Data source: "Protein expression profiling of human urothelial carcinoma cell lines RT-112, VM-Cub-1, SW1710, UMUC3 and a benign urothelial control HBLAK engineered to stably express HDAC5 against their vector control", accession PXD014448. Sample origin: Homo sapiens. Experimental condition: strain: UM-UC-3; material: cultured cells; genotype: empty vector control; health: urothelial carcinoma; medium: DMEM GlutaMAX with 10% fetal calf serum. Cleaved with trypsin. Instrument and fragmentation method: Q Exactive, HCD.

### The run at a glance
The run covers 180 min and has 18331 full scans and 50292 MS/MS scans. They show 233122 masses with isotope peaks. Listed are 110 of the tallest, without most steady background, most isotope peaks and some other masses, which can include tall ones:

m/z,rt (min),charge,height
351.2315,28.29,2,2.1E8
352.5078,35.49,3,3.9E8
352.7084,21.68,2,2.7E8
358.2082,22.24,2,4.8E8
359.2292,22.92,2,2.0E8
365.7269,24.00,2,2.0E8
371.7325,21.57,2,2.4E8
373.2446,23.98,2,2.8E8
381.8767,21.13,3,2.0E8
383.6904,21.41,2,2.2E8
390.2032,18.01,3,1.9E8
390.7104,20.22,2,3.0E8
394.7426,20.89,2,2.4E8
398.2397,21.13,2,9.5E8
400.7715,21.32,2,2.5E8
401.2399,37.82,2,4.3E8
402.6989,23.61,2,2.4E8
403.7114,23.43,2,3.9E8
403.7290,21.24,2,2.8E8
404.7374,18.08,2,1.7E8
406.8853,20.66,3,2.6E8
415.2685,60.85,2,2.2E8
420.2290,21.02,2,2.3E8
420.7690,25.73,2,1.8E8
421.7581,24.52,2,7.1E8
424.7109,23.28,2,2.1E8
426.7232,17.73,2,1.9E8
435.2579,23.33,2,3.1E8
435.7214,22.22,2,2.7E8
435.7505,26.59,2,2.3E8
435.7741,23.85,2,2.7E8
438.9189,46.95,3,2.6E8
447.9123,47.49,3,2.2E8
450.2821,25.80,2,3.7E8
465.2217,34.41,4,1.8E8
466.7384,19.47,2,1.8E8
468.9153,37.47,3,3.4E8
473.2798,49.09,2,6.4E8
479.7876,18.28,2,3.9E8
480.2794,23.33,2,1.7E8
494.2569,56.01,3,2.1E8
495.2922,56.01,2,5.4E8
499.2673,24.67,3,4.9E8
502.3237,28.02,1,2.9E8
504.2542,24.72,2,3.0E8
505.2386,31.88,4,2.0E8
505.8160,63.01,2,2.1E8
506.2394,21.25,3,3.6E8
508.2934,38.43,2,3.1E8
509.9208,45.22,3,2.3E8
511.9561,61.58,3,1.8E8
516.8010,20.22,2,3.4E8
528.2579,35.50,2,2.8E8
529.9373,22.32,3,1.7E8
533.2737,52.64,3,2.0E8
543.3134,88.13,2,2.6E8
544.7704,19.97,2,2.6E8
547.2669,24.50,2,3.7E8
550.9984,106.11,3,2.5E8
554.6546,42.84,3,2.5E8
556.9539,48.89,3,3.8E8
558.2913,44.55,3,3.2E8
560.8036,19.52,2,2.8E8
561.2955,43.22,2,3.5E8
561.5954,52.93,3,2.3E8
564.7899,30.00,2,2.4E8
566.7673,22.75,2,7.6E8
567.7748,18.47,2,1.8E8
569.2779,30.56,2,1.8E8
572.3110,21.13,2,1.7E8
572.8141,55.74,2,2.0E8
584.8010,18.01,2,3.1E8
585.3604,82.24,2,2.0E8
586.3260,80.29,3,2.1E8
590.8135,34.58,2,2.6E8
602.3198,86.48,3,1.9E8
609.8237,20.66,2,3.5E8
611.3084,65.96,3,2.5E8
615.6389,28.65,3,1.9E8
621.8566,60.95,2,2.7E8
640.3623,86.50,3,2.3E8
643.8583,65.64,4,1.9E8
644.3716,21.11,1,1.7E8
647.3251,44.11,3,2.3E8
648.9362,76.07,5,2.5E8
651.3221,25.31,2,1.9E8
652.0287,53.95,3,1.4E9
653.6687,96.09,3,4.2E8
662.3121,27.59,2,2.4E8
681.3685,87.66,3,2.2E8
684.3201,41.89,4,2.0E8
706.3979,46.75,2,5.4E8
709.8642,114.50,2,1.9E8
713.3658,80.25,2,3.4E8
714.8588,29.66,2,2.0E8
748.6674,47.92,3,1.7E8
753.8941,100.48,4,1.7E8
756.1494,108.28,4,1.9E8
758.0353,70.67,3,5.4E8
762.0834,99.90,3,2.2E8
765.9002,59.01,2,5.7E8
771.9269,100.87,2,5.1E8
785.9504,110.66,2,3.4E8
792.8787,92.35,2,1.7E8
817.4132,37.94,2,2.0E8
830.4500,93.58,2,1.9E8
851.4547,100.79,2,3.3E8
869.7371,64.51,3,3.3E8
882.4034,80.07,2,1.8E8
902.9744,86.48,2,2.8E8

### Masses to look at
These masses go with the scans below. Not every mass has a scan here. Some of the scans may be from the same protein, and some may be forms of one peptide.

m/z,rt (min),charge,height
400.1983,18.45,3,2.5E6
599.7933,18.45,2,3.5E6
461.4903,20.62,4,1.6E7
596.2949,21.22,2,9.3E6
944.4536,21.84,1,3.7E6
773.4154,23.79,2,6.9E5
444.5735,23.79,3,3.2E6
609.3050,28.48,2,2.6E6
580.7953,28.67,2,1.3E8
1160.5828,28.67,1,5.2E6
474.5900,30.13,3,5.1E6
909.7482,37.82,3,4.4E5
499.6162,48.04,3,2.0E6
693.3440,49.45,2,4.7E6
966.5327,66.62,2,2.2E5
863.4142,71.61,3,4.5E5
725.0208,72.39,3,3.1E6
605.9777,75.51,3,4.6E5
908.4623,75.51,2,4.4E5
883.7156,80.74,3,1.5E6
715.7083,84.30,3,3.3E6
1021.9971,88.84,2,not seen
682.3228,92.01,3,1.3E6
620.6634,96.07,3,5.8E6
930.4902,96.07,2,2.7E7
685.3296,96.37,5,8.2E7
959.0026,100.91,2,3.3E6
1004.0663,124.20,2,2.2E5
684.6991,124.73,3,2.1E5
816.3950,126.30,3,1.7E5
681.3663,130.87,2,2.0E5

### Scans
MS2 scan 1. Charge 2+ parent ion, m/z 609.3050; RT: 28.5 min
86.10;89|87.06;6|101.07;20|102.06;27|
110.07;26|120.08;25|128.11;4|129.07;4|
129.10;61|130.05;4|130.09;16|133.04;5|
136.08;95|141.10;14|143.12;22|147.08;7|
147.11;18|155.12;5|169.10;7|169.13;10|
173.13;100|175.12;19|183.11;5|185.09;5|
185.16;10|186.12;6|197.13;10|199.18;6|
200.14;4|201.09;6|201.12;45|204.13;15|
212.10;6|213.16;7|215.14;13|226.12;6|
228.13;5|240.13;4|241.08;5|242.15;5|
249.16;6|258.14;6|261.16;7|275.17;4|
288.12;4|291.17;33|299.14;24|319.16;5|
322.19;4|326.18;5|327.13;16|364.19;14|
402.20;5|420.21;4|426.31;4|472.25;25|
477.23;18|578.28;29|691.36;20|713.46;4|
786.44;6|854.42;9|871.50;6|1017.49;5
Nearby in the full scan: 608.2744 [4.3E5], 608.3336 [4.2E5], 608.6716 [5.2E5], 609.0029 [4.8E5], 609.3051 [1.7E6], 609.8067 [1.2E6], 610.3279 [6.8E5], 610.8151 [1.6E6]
Match: SIYYITGE[Carbamidomethyl]SK (25%); alternatively SIYYITGESK[Carbamidomethyl] (15%)
Source protein: Heat shock protein HSP 90-beta (HSP90AB1, P08238) (or a close relative), if the peptide is right
Fragment ions under the best match:
- y1, 147.11
- y3, 420.21
- y4, 477.23
- y5, 578.28
- y6, 691.36
- y7, 854.42
- y8, 1017.49
- b2, 201.12
- b3, 364.19
- y1-H2O, 129.10
- y1-NH3, 130.09
- y3-H2O, 402.20
- b2-H2O, 183.11
- a2, 173.13
- int(IT-H2O), 197.13
- int(IT), 215.14
- int(YY-CO), 299.14
- int(YY), 327.13
- imm(L/I), 86.10
- imm(Y), 136.08

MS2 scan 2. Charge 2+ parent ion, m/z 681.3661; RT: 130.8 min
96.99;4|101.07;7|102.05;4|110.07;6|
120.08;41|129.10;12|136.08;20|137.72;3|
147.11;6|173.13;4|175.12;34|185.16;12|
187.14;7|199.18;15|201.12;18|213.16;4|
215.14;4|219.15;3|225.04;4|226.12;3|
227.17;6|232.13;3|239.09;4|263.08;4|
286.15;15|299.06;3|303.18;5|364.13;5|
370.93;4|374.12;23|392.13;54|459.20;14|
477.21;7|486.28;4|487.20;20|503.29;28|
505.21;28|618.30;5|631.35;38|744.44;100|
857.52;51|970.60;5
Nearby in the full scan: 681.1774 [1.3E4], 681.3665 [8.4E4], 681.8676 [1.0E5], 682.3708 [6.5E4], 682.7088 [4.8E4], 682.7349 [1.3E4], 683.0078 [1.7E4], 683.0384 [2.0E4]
Match: C[Pyro-carbamidomethyl]FTLIIQSLQR (70%)
Source protein: Protein zwilch homolog (ZWILCH, Q9H900), if the peptide is right
Fragment ions:
- y1, 175.12
- y2, 303.18
- y4, 503.29
- y5, 631.35
- y6, 744.44
- y7, 857.52
- y8, 970.60
- b3, 392.13
- b4, 505.21
- b5, 618.30
- y2-NH3, 286.15
- b3-H2O, 374.12
- b4-H2O, 487.20
- a2, 263.08
- a3, 364.13
- a4, 477.21
- int(SL-CO), 173.13
- int(LI-CO), 199.18
- int(SL), 201.12
- int(LI), 227.17
- imm(Q), 101.07
- imm(F), 120.08

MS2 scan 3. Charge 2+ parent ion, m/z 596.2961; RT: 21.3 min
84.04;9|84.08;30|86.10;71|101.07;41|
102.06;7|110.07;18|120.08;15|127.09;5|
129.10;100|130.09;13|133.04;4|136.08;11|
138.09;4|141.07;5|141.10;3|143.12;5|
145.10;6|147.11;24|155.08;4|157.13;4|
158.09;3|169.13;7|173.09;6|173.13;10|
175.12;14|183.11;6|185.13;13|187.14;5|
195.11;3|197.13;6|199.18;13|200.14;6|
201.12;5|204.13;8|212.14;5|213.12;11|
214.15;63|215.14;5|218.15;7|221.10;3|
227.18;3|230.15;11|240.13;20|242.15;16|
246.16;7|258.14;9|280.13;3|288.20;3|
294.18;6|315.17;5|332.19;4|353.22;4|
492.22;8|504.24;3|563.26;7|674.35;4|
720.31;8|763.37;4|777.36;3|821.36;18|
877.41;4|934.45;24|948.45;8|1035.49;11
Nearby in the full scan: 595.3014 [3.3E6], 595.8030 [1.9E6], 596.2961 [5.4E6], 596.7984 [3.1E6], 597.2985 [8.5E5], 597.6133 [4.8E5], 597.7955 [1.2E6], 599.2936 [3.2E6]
Match: KEGQEKEESK (90%)
Source protein: 26S proteasome non-ATPase regulatory subunit 7 (PSMD7, P51665)
Fragment ions:
- y1, 147.11
- y8, 934.45
- b2, 258.14
- b3, 315.17
- y1-H2O, 129.10
- y1-NH3, 130.09
- b2-H2O, 240.13
- a2, 230.15
- imm(E-H2O), 84.04
- imm(K-NH3), 84.08
- imm(Q), 101.07
- imm(E), 102.06

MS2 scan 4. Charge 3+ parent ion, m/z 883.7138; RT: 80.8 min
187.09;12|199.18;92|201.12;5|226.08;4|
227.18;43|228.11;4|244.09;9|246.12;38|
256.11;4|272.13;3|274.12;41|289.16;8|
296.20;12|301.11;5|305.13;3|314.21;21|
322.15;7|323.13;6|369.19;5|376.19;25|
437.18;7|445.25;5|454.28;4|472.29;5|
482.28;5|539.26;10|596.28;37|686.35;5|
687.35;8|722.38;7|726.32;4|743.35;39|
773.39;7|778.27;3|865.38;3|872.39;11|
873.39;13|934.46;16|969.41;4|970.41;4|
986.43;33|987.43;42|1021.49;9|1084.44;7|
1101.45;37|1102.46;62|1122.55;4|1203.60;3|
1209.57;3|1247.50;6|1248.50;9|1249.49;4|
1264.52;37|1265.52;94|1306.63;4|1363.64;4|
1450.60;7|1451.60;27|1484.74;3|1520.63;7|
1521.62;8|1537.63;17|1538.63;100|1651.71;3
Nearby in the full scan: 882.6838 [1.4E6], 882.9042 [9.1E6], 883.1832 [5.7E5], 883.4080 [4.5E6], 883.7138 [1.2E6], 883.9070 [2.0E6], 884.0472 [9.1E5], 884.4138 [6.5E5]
Match: RIAVEYSDSEDDSEFDEVDWLE selected as M+1 (55%)
Source protein: Actin-binding protein WASF1 (WASF1, Q92558), if the peptide is right
Fragment ions:
- b8, 934.46
- b9, 1021.49
- b19^2, 1101.45
- b13-NH3, 1450.60
- b13-NH3 M+1, 1451.60

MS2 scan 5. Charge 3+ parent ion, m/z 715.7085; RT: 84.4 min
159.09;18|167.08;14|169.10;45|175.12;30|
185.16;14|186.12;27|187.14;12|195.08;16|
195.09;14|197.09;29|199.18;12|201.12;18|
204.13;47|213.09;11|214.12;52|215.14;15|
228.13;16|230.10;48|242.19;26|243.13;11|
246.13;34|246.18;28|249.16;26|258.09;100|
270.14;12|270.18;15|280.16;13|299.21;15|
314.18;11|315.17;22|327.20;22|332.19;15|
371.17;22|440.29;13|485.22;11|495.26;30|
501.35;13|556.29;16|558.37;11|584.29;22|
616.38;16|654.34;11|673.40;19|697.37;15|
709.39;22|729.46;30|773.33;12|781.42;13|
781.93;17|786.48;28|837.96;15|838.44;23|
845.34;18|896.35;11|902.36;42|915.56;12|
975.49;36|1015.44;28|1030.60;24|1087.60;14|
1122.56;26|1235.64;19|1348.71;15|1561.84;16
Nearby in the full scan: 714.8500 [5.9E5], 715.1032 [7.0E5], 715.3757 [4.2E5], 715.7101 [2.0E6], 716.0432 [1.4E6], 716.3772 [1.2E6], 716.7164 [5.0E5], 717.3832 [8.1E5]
Match: no confident match

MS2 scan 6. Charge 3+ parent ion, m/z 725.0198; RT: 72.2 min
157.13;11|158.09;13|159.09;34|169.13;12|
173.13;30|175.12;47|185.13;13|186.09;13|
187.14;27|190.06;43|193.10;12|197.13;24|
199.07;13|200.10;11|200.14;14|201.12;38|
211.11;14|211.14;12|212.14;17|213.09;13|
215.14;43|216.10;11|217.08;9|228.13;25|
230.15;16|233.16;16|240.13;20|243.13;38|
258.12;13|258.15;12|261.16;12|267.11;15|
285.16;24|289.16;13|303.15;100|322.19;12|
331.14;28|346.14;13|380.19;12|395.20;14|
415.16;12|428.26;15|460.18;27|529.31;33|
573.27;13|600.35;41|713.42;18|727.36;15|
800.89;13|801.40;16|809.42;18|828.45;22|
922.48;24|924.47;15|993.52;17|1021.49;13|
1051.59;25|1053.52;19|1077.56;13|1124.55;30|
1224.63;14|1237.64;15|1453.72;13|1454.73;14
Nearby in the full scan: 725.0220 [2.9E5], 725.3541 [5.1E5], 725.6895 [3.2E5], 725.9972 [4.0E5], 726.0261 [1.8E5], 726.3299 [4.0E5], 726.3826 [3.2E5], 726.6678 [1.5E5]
Match: [Carbamidomethyl]-C[Carbamidomethyl]LELFSELAEDKENYKK (65%)
Source protein: Heat shock protein HSP 90-beta (HSP90AB1, P08238), if the peptide is right
Fragment ions:
- y7, 924.47
- y8, 1053.52
- y9, 1124.55
- y10, 1237.64
- y12, 1453.72
- y12^2, 727.36
- y13^2, 800.89
- b2, 331.14
- b3, 460.18
- b4, 573.27
- a1, 190.06
- a2, 303.15
- y13^2 M+1, 801.40
- y12 M+1, 1454.73

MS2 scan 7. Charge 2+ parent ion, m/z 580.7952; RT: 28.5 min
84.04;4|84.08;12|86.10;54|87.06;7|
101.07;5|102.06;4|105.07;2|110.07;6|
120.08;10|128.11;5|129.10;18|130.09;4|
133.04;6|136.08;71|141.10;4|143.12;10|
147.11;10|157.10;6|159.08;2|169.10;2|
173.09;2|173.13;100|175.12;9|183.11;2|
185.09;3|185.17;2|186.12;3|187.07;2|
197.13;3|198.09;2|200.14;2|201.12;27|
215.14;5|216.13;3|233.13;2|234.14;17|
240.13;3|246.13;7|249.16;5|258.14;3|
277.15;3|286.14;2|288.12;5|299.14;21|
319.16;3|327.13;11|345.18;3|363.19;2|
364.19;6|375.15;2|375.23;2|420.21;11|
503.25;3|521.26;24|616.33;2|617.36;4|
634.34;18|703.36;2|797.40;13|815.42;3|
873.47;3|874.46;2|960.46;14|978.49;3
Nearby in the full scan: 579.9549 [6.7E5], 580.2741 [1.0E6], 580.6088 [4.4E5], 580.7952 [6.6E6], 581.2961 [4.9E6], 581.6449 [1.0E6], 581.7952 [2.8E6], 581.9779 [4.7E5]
Match: SIYYITGESK (99%)
Source protein: Heat shock protein HSP 90-beta (HSP90AB1, P08238) (or a close relative)
Fragment ions:
- y1, 147.11
- y2, 234.14
- y3, 363.19
- y4, 420.21
- y5, 521.26
- y6, 634.34
- y7, 797.40
- y8, 960.46
- b2, 201.12
- b3, 364.19
- y1-H2O, 129.10
- y1-NH3, 130.09
- y2-H2O, 216.13
- y3-H2O, 345.18
- y5-H2O, 503.25
- y6-H2O, 616.33
- b2-H2O, 183.11
- a2, 173.13
- int(TG), 159.08
- int(GE), 187.07
- int(IT-H2O), 197.13
- int(IT), 215.14
- int(IY-CO), 249.16
- int(IY), 277.15
- int(TGE), 288.12
- int(YY-CO), 299.14
- int(YY), 327.13
- int(TGES), 375.15
- imm(E-H2O), 84.04
- imm(K-NH3), 84.08
- imm(L/I), 86.10
- imm(E), 102.06
- imm(Y), 136.08

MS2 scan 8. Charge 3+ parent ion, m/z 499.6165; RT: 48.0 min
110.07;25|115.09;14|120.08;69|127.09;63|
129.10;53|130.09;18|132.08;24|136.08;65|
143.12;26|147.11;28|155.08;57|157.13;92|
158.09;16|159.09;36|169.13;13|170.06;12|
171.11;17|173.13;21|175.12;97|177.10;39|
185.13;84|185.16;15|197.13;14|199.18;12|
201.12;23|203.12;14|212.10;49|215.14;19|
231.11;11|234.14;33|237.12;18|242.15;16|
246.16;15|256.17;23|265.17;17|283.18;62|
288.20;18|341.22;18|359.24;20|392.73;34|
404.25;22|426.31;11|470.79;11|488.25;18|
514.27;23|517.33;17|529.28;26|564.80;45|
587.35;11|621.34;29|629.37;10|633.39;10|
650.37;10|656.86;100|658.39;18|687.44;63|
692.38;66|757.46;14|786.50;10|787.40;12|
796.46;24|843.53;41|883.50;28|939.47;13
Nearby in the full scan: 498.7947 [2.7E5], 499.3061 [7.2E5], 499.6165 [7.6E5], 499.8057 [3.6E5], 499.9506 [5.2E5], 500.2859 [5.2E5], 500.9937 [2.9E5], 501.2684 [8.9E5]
Match: LAALTAGDRVPWAR (99%)
Source protein: Carnitine O-palmitoyltransferase 1, liver isoform (CPT1A, P50416)
Fragment ions:
- y1, 175.12
- y2, 246.16
- y4, 529.28
- y6^2, 392.73
- y9^2, 514.27
- y10^2, 564.80
- y11^2, 621.34
- y12^2, 656.86
- y13^2, 692.38
- b2, 185.13
- b3, 256.17
- y1-NH3, 158.09
- y8-NH3, 939.47
- a2, 157.13
- imm(W), 159.09
Apparently also in the isolation window: GPGVGLLGISK/2 at m/z 499.31, with y1 147.11, b2 155.08, b3 212.10, y2 234.14, y4 404.25, y5 517.33, y7 687.44, y9 843.53

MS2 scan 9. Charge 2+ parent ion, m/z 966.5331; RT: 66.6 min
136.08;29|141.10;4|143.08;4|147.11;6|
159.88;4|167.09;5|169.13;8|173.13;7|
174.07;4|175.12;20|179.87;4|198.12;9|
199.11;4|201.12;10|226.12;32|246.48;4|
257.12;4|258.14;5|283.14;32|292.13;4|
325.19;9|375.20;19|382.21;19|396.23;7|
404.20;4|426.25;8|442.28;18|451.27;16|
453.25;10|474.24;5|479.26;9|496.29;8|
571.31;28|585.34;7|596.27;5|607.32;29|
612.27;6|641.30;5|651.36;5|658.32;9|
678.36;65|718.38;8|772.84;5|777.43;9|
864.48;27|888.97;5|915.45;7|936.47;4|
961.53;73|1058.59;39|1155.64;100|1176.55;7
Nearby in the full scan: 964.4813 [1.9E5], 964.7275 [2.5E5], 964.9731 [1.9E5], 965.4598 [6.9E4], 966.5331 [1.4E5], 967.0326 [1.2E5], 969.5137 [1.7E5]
Match: [Carbamidomethyl]-PAGPVQAVPPPPPVPTEPK (75%)
Source protein: Splicing factor 3A subunit 1 (SF3A1, Q15459), if the peptide is right
Fragment ions:
- y1, 147.11
- y5, 571.31
- y8, 864.48
- y9, 961.53
- y10, 1058.59
- y11, 1155.64
- b2, 226.12
- b3, 283.14
- b5, 479.26
- b6, 607.32
- b7, 678.36
- b8, 777.43
- a2, 198.12
- a5, 451.27
- int(PT), 199.11
- int(PVQ), 325.19
- int(GPVQ), 382.21
- int(PVQA), 396.23

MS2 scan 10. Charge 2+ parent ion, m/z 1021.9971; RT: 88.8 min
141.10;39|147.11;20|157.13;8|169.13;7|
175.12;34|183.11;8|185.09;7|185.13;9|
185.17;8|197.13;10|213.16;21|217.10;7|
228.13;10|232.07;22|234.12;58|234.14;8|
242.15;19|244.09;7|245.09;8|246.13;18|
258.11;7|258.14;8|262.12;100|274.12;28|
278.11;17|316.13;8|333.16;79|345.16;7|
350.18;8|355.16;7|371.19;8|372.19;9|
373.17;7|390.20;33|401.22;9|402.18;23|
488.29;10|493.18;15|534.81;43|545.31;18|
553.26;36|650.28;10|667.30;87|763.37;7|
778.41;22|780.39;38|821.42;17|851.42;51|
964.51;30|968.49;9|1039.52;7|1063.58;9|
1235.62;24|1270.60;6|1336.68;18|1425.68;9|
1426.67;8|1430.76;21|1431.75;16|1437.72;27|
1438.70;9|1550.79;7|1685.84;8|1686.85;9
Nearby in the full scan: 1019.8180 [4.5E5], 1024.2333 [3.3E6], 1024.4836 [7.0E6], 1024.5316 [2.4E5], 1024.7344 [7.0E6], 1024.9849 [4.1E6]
Match: NFAC[Carbamidomethyl]LTTGDVIAINYNEK (99%)
Source protein: Ubiquitin recognition factor in ER-associated degradation protein 1 (UFD1, Q92890)
Fragment ions:
- y1, 147.11
- y3, 390.20
- y4, 553.26
- y5, 667.30
- y6, 780.39
- y7, 851.42
- y8, 964.51
- y9, 1063.58
- y11, 1235.62
- y12, 1336.68
- y13, 1437.72
- y14, 1550.79
- b2, 262.12
- b3, 333.16
- b4, 493.18
- y2-H2O, 258.14
- y3-NH3, 373.17
- y5-NH3, 650.28
- y6-NH3, 763.37
- b2-NH3, 245.09
- b3-NH3, 316.13
- a2, 234.12
- int(IA-CO), 157.13
- int(IA), 185.13
- int(VI-CO), 185.17
- int(VI), 213.16
- int(IN), 228.13
- int(AC[Carbamidomethyl]), 232.07
- int(NE), 244.09
- int(C[Carbamidomethyl]L-CO), 246.13
- int(C[Carbamidomethyl]L), 274.12
- int(NY), 278.11
- int(AC[Carbamidomethyl]L), 345.16

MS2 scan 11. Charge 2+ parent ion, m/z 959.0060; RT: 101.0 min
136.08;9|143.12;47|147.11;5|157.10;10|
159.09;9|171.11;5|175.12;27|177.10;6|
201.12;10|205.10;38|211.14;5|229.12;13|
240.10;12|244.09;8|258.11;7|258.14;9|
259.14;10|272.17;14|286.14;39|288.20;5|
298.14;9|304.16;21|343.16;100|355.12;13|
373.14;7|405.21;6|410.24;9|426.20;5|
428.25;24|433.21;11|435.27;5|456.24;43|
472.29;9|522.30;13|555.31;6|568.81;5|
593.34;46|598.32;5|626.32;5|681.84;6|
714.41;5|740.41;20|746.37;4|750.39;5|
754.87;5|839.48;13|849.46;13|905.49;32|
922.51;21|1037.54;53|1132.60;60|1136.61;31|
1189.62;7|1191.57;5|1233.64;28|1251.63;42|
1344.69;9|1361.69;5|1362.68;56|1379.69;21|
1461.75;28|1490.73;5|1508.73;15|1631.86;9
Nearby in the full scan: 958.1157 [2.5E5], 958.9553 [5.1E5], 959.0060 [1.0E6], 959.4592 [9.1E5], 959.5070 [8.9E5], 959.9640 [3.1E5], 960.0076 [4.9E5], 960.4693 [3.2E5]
Match: [Carbamidomethyl]-LDGLVETPTGYIESLPR (85%)
Source protein: Nucleosome assembly protein 1-like 1 (NAP1L1, P55209)
Fragment ions:
- y1, 175.12
- y2, 272.17
- y4, 472.29
- y6, 714.41
- y10, 1132.60
- y11, 1233.64
- y12, 1362.68
- y12^2, 681.84
- y13, 1461.75
- y15, 1631.86
- b1, 171.11
- b2, 286.14
- b3, 343.16
- b4, 456.24
- b5, 555.31
- a1, 143.12
- a2, 258.14
- a4, 428.25
- int(SL), 201.12
- int(LP), 211.14
- int(VE), 229.12
- imm(Y), 136.08

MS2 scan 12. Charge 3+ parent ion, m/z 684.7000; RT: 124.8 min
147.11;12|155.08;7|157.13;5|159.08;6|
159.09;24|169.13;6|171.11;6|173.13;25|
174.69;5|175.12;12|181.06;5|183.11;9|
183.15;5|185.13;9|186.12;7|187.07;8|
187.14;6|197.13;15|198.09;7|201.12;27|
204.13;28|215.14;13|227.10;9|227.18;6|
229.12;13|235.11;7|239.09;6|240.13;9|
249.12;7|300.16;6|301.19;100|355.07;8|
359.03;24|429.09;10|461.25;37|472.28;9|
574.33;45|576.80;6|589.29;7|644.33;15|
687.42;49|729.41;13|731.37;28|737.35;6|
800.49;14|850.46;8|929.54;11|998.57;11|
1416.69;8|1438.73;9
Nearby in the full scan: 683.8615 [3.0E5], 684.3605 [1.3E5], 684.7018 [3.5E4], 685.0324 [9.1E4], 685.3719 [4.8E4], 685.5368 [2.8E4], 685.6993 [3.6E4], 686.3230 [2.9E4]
Match: [Gln->pyro-Glu]-QVIHLILEC[Carbamidomethyl]YADLSLPGK (99%)
Source protein: Gem-associated protein 4 (GEMIN4, P57678)
Fragment ions:
- y1, 147.11
- y2, 204.13
- y3, 301.19
- y7, 729.41
- b4, 461.25
- b5, 574.33
- b6, 687.42
- b7, 800.49
- b8, 929.54
- y2-H2O, 186.12
- y13-NH3^2, 731.37
- a2, 183.11
- int(PG), 155.08
- int(AD-CO), 159.08
- int(LS-CO), 173.13
- int(AD), 187.07
- int(LS), 201.12
- int(LI), 227.18
- int(DL), 229.12
- int(YA), 235.11
- int(ADL), 300.16

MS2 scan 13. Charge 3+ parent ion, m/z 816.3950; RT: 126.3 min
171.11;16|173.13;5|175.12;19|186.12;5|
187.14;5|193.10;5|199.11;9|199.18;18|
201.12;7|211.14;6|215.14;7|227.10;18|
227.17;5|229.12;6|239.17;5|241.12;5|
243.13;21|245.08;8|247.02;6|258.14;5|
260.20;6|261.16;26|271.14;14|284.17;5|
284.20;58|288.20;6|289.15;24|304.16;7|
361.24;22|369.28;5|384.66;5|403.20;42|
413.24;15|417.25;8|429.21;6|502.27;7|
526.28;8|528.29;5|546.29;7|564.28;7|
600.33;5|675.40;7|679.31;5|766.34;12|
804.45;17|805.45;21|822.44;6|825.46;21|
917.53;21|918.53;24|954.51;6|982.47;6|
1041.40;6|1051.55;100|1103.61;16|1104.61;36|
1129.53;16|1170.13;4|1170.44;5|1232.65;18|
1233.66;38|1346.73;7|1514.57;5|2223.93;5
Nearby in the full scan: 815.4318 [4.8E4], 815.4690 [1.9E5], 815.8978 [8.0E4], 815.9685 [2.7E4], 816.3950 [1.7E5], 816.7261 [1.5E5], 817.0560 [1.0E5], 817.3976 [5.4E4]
Match: [Carbamidomethyl]-VFIM[Oxidation]DSC[Carbamidomethyl]DELIPEYLNFIR (70%)
Source protein: Heat shock protein HSP 90-beta (HSP90AB1, P08238), if the peptide is right
Fragment ions:
- y1, 175.12
- y2, 288.20
- y6, 825.46
- y6^2, 413.24
- y7, 954.51
- y8, 1051.55
- y8^2, 526.28
- b2, 304.16
- b3, 417.25
- b4, 564.28
- b5, 679.31
- b6, 766.34
- b8, 1041.40
- b9, 1170.44

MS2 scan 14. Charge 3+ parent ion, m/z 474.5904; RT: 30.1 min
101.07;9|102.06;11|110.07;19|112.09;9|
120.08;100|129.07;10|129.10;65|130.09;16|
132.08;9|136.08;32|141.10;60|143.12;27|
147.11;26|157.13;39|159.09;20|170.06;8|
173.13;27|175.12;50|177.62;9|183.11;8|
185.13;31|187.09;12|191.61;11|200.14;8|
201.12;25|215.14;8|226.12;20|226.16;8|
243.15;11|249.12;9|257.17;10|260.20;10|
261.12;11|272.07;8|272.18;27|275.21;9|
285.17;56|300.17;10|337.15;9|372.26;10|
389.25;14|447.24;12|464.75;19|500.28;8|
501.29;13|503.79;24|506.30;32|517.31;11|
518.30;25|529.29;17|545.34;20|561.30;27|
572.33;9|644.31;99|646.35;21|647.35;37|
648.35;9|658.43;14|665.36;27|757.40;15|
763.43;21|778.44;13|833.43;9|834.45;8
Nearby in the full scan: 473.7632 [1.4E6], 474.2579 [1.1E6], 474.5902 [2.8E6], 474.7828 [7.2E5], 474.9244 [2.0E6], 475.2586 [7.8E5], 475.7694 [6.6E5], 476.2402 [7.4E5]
Match: [Carbamidomethyl]-RAPFDLFENKK (70%)
Source protein: Heat shock protein HSP 90-beta (HSP90AB1, P08238) (or a close relative), if the peptide is right
Fragment ions:
- y1, 147.11
- y2, 275.21
- y3, 389.25
- y5, 665.36
- y6, 778.44
- y7^2, 447.24
- b2, 285.17
- b3^2, 191.61
- b4, 529.29
- b5, 644.31
- b6, 757.40
- y1-H2O, 129.10
- y1-NH3, 130.09
- y4-H2O, 500.28
- y5-H2O, 647.35
- a2, 257.17
- a4, 501.29
- imm(E), 102.06
- imm(R-NH3), 112.09
- imm(F), 120.08

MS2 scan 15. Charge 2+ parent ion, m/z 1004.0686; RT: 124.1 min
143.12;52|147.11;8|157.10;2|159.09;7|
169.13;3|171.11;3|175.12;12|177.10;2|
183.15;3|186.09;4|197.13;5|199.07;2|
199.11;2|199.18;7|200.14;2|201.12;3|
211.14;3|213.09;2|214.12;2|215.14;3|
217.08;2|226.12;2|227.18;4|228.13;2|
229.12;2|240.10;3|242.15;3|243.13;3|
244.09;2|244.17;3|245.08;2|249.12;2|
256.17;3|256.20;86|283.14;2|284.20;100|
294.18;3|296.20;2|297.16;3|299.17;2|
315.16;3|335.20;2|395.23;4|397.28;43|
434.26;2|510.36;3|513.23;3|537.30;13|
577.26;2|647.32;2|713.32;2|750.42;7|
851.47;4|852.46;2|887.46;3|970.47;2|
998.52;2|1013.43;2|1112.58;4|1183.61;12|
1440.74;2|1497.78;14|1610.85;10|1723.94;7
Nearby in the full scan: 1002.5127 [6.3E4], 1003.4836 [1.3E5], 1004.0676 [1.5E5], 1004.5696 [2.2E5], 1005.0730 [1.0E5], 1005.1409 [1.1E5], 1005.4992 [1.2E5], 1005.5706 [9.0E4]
Match: [Carbamidomethyl]-ILIIGGSIANFTNVAATFK (90%)
Source protein: ATP-citrate synthase (ACLY, P53396)
Fragment ions:
- y1, 147.11
- y2, 294.18
- y3, 395.23
- y5, 537.30
- y7, 750.42
- y8, 851.47
- y9, 998.52
- y10, 1112.58
- y11, 1183.61
- y14, 1440.74
- y15, 1497.78
- y16, 1610.85
- y17, 1723.94
- b1, 171.11
- b2, 284.20
- b3, 397.28
- b4, 510.36
- a1, 143.12
- a2, 256.20
- int(AN), 186.09
- int(LI-CO), 199.18
- int(SI), 201.12
- int(NV), 214.12
- int(LI), 227.18
- int(IGG), 228.13
- int(VAA), 242.15
- int(FT), 249.12
- int(TNV-H2O), 297.16
- int(IAN), 299.17
- int(TNV), 315.16

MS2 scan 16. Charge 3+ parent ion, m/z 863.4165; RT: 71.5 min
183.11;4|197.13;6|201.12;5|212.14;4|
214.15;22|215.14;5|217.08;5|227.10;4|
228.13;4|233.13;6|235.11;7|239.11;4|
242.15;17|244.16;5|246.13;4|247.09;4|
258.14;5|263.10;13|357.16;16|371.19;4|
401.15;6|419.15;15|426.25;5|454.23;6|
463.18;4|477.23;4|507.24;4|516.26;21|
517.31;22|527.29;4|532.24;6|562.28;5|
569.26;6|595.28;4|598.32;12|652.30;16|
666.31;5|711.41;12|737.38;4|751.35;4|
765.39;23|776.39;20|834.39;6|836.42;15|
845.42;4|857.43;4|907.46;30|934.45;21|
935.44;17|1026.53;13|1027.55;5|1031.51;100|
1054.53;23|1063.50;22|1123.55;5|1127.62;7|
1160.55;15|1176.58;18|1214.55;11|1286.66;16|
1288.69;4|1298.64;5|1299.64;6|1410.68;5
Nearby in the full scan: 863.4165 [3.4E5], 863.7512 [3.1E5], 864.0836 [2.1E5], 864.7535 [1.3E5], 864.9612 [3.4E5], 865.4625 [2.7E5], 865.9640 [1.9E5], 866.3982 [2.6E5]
Match: [Carbamidomethyl]-LASGEHIAAFC[Carbamidomethyl]LTEPASGSDAASIR (70%)
Source protein: Complex I assembly factor ACAD9, mitochondrial (ACAD9, Q9H845), if the peptide is right
Fragment ions:
- y5, 517.31
- y8, 776.39
- y10, 934.45
- y11, 1031.51
- y11^2, 516.26
- y12, 1160.55
- b2, 242.15
- b6, 652.30
- b7, 765.39
- b8, 836.42
- b9, 907.46
- b9^2, 454.23
- b10, 1054.53
- b11, 1214.55
- b18^2, 935.44
- b13-H2O, 1410.68
- a2, 214.15
- int(SI-H2O), 183.11
- int(LT-H2O), 197.13
- int(SI), 201.12
- int(LT), 215.14
- int(EP), 227.10

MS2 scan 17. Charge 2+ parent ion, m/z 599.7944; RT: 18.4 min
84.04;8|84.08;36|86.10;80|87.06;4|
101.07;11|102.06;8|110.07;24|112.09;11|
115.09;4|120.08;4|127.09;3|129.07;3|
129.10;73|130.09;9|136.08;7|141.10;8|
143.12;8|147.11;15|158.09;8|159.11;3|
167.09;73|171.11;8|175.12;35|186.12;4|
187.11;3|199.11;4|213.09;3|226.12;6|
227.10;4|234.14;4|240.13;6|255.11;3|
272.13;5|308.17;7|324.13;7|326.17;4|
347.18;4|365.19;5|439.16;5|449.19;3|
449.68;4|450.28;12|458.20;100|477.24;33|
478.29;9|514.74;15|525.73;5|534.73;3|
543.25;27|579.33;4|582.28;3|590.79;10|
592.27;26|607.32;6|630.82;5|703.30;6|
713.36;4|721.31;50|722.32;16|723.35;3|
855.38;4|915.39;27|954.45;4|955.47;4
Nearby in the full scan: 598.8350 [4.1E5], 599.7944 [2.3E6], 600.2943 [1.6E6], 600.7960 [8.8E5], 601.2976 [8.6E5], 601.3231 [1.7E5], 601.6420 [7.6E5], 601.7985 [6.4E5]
Match: LGIH[Carbamidomethyl]EDSTNR (90%)
Source protein: Heat shock protein HSP 90-beta (HSP90AB1, P08238)
Fragment ions:
- y1, 175.12
- y4, 477.24
- y5, 592.27
- y6, 721.31
- y7, 915.39
- y7^2, 458.20
- y8^2, 514.74
- y9^2, 543.25
- b2, 171.11
- b5, 607.32
- y1-NH3, 158.09
- y2-NH3, 272.13
- y6-H2O, 703.30
- y7-H2O^2, 449.19
- y7-NH3^2, 449.68
- y9-NH3^2, 534.73
- a2, 143.12
- a5, 579.33
- precursor-H2O^2, 590.79
- int(IH[Carbamidomethyl]), 308.17
- int(H[Carbamidomethyl]E), 324.13
- int(GIH[Carbamidomethyl]), 365.19
- int(H[Carbamidomethyl]ED), 439.16
- imm(E-H2O), 84.04
- imm(L/I), 86.10
- imm(N), 87.06
- imm(E), 102.06
- imm(H), 110.07
- imm(R-NH3), 112.09

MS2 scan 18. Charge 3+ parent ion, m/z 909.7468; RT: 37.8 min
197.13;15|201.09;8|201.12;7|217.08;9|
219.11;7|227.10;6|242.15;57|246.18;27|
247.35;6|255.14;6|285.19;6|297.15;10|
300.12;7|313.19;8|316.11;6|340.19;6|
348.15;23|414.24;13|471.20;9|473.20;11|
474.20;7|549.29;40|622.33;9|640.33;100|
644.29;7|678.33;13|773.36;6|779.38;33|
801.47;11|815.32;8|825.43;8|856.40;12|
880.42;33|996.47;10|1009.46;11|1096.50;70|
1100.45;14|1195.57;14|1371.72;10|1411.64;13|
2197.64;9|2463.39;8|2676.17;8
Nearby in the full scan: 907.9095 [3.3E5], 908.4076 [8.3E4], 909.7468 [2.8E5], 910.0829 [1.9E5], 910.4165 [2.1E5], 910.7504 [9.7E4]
Match: GLAAEDSGGDSKDLSEVSETTESTDVK (90%)
Source protein: N-alpha-acetyltransferase 10 (NAA10, P41227)
Fragment ions:
- y2, 246.18
- y5, 549.29
- y6, 678.33
- y7, 779.38
- y8, 880.42
- y9, 1009.46
- y10, 1096.50
- y11, 1195.57
- y13, 1411.64
- b3, 242.15
- b4, 313.19
- b7, 644.29
- a4, 285.19
- int(AE), 201.09
- int(LS), 201.12
- int(SE), 217.08
- int(AED), 316.11

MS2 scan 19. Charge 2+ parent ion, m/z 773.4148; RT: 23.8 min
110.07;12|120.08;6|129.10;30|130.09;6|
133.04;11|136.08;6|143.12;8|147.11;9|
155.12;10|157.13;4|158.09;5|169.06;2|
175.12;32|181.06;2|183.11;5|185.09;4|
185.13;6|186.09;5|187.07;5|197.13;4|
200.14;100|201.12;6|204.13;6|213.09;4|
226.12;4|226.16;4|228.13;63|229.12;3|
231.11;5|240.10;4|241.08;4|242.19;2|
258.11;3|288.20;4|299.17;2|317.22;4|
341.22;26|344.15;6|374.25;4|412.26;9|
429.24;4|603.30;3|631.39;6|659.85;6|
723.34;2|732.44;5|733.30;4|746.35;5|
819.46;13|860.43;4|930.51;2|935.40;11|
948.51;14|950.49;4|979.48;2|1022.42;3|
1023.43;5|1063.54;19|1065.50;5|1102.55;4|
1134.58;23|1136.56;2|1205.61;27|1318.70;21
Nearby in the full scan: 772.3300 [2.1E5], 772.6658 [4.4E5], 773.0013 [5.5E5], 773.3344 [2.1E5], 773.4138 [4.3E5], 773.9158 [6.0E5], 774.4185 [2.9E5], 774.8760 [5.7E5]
Match: [Carbamidomethyl]-GILAADESTGSIAKR (70%)
Source protein: Fructose-bisphosphate aldolase A (ALDOA, P04075), if the peptide is right
Fragment ions:
- y1, 175.12
- y3, 374.25
- y6, 631.39
- y7, 732.44
- y8, 819.46
- y9, 948.51
- y10, 1063.54
- y11, 1134.58
- y12, 1205.61
- y12^2, 603.30
- y13, 1318.70
- y13^2, 659.85
- b2, 228.13
- b3, 341.22
- b4, 412.26
- y1-NH3, 158.09
- y9-H2O, 930.51
- a2, 200.14
- int(LA-CO), 157.13
- int(SI-H2O), 183.11
- int(LA), 185.13
- int(AD), 187.07
- int(SI), 201.12

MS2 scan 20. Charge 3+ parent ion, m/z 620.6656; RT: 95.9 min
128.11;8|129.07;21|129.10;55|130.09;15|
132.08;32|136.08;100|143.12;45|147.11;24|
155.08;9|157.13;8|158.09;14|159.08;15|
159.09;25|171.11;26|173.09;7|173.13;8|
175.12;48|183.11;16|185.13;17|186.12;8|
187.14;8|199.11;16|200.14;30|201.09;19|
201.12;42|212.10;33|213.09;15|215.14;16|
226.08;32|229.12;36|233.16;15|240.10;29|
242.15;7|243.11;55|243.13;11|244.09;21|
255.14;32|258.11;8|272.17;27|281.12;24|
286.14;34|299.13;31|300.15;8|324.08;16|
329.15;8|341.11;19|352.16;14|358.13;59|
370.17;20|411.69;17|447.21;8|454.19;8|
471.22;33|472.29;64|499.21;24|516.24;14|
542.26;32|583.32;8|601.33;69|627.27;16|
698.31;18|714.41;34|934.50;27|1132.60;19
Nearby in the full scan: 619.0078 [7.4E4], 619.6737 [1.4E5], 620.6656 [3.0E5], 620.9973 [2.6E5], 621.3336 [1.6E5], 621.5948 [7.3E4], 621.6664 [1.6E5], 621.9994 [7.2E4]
Relative to scan 11, this peptide measures about 57.02 Da lighter. Recurring here: that scan's y1, y2, y4, y6 and y10. Moved by the same mass: scan 11's b2 to 229.12, b3 to 286.14.
Match: LDGLVETPTGYIESLPR (99%)
Source protein: Nucleosome assembly protein 1-like 1 (NAP1L1, P55209)
Fragment ions:
- y1, 175.12
- y2, 272.17
- y4, 472.29
- y5, 601.33
- y6, 714.41
- y8, 934.50
- y10, 1132.60
- b2, 229.12
- b3, 286.14
- y1-NH3, 158.09
- y2-NH3, 255.14
- y5-H2O, 583.32
- a2, 201.12
- int(TPT), 300.15
- imm(Y), 136.08

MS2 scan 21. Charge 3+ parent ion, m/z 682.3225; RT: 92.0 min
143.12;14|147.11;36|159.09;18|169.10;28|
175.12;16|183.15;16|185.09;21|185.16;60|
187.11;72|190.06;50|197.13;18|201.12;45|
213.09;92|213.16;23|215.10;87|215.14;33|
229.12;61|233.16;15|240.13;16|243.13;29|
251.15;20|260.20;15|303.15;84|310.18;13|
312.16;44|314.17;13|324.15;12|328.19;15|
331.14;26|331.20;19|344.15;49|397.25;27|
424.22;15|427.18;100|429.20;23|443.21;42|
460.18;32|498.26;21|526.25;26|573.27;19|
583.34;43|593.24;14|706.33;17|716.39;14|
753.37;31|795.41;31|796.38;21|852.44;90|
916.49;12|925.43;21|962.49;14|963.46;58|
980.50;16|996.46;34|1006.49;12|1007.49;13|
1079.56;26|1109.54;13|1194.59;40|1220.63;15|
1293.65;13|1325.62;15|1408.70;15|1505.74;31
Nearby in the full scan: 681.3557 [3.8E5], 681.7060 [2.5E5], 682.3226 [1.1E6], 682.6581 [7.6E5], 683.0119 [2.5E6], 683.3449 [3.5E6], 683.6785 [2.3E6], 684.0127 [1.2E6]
Match: [Carbamidomethyl]-C[Carbamidomethyl]LELFSELAEDKENYK (70%)
Source protein: Heat shock protein HSP 90-beta (HSP90AB1, P08238), if the peptide is right
Fragment ions:
- y1, 147.11
- y2, 310.18
- y3, 424.22
- y6, 796.38
- y7, 925.43
- y8, 996.46
- y9, 1109.54
- y11, 1325.62
- b2, 331.14
- b3, 460.18
- b4, 573.27
- a1, 190.06
- a2, 303.15

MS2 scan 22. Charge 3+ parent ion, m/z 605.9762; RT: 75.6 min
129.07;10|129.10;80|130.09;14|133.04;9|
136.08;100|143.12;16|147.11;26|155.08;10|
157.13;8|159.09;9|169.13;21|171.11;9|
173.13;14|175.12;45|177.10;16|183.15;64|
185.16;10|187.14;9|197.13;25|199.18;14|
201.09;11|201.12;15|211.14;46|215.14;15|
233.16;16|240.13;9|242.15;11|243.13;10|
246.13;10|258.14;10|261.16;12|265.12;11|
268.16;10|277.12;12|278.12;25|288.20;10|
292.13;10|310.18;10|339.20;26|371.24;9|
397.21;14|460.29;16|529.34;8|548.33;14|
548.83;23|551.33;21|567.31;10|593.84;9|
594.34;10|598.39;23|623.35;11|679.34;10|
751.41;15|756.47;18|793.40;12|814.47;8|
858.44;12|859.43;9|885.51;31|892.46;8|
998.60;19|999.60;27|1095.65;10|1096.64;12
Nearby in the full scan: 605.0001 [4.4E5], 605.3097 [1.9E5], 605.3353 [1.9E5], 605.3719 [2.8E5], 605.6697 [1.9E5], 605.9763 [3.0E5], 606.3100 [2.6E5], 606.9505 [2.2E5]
Match: YEPVAEIGVGAYGTVYK (90%)
Source protein: Cyclin-dependent kinase 4 (CDK4, P11802)
Fragment ions:
- y1, 147.11
- y2, 310.18
- y5, 567.31
- y8, 858.44
- b8, 859.43
- y1-H2O, 129.10
- y1-NH3, 130.09
- a2, 265.12
- imm(Y), 136.08

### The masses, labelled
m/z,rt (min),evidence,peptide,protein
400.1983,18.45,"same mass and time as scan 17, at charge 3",LGIH[Carbamidomethyl]EDSTNR,HSP90AB1
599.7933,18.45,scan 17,LGIH[Carbamidomethyl]EDSTNR,HSP90AB1
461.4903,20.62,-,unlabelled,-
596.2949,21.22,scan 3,KEGQEKEESK,PSMD7
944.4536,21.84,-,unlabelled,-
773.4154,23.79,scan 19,[Carbamidomethyl]-GILAADESTGSIAKR (uncertain),"ALDOA, if the peptide is right"
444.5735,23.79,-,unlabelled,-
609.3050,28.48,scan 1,SIYYITGE[Carbamidomethyl]SK (only a guess),"HSP90AB1 (or a close relative), if the peptide is right"
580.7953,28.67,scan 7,SIYYITGESK,HSP90AB1 (or a close relative)
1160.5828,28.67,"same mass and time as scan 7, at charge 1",SIYYITGESK,HSP90AB1 (or a close relative)
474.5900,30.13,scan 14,[Carbamidomethyl]-RAPFDLFENKK (uncertain),"HSP90AB1 (or a close relative), if the peptide is right"
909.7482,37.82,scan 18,GLAAEDSGGDSKDLSEVSETTESTDVK,NAA10
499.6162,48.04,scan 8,LAALTAGDRVPWAR,CPT1A
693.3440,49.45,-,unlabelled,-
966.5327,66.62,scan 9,[Carbamidomethyl]-PAGPVQAVPPPPPVPTEPK (uncertain),"SF3A1, if the peptide is right"
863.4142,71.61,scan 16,[Carbamidomethyl]-LASGEHIAAFC[Carbamidomethyl]LTEPASGSDAASIR (uncertain),"ACAD9, if the peptide is right"
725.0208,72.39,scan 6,[Carbamidomethyl]-C[Carbamidomethyl]LELFSELAEDKENYKK (uncertain),"HSP90AB1, if the peptide is right"
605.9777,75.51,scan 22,YEPVAEIGVGAYGTVYK,CDK4
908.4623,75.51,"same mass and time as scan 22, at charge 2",YEPVAEIGVGAYGTVYK,CDK4
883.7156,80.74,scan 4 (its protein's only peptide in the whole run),RIAVEYSDSEDDSEFDEVDWLE selected as M+1 (uncertain),"WASF1, if the peptide is right (rests on one peptide)"
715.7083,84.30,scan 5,unlabelled,-
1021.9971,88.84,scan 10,NFAC[Carbamidomethyl]LTTGDVIAINYNEK,UFD1
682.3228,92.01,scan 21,[Carbamidomethyl]-C[Carbamidomethyl]LELFSELAEDKENYK (uncertain),"HSP90AB1, if the peptide is right"
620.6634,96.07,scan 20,LDGLVETPTGYIESLPR,NAP1L1
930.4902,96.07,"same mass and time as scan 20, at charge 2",LDGLVETPTGYIESLPR,NAP1L1
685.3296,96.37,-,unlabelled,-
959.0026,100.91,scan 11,[Carbamidomethyl]-LDGLVETPTGYIESLPR,NAP1L1
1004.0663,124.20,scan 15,[Carbamidomethyl]-ILIIGGSIANFTNVAATFK,ACLY
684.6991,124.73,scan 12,[Gln->pyro-Glu]-QVIHLILEC[Carbamidomethyl]YADLSLPGK,GEMIN4
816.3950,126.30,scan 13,[Carbamidomethyl]-VFIM[Oxidation]DSC[Carbamidomethyl]DELIPEYLNFIR (uncertain),"HSP90AB1, if the peptide is right"
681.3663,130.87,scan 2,C[Pyro-carbamidomethyl]FTLIIQSLQR (uncertain),"ZWILCH, if the peptide is right"

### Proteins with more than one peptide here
- Scans 7 and 17: 2 peptides of Heat shock protein HSP 90-beta (HSP90AB1, P08238). These scans cover residues 439-448 and 482-491 of its 724 residues. 1 of the peptides could also come from a close relative. Scans 1, 6, 13, 14 and 21 may belong here too.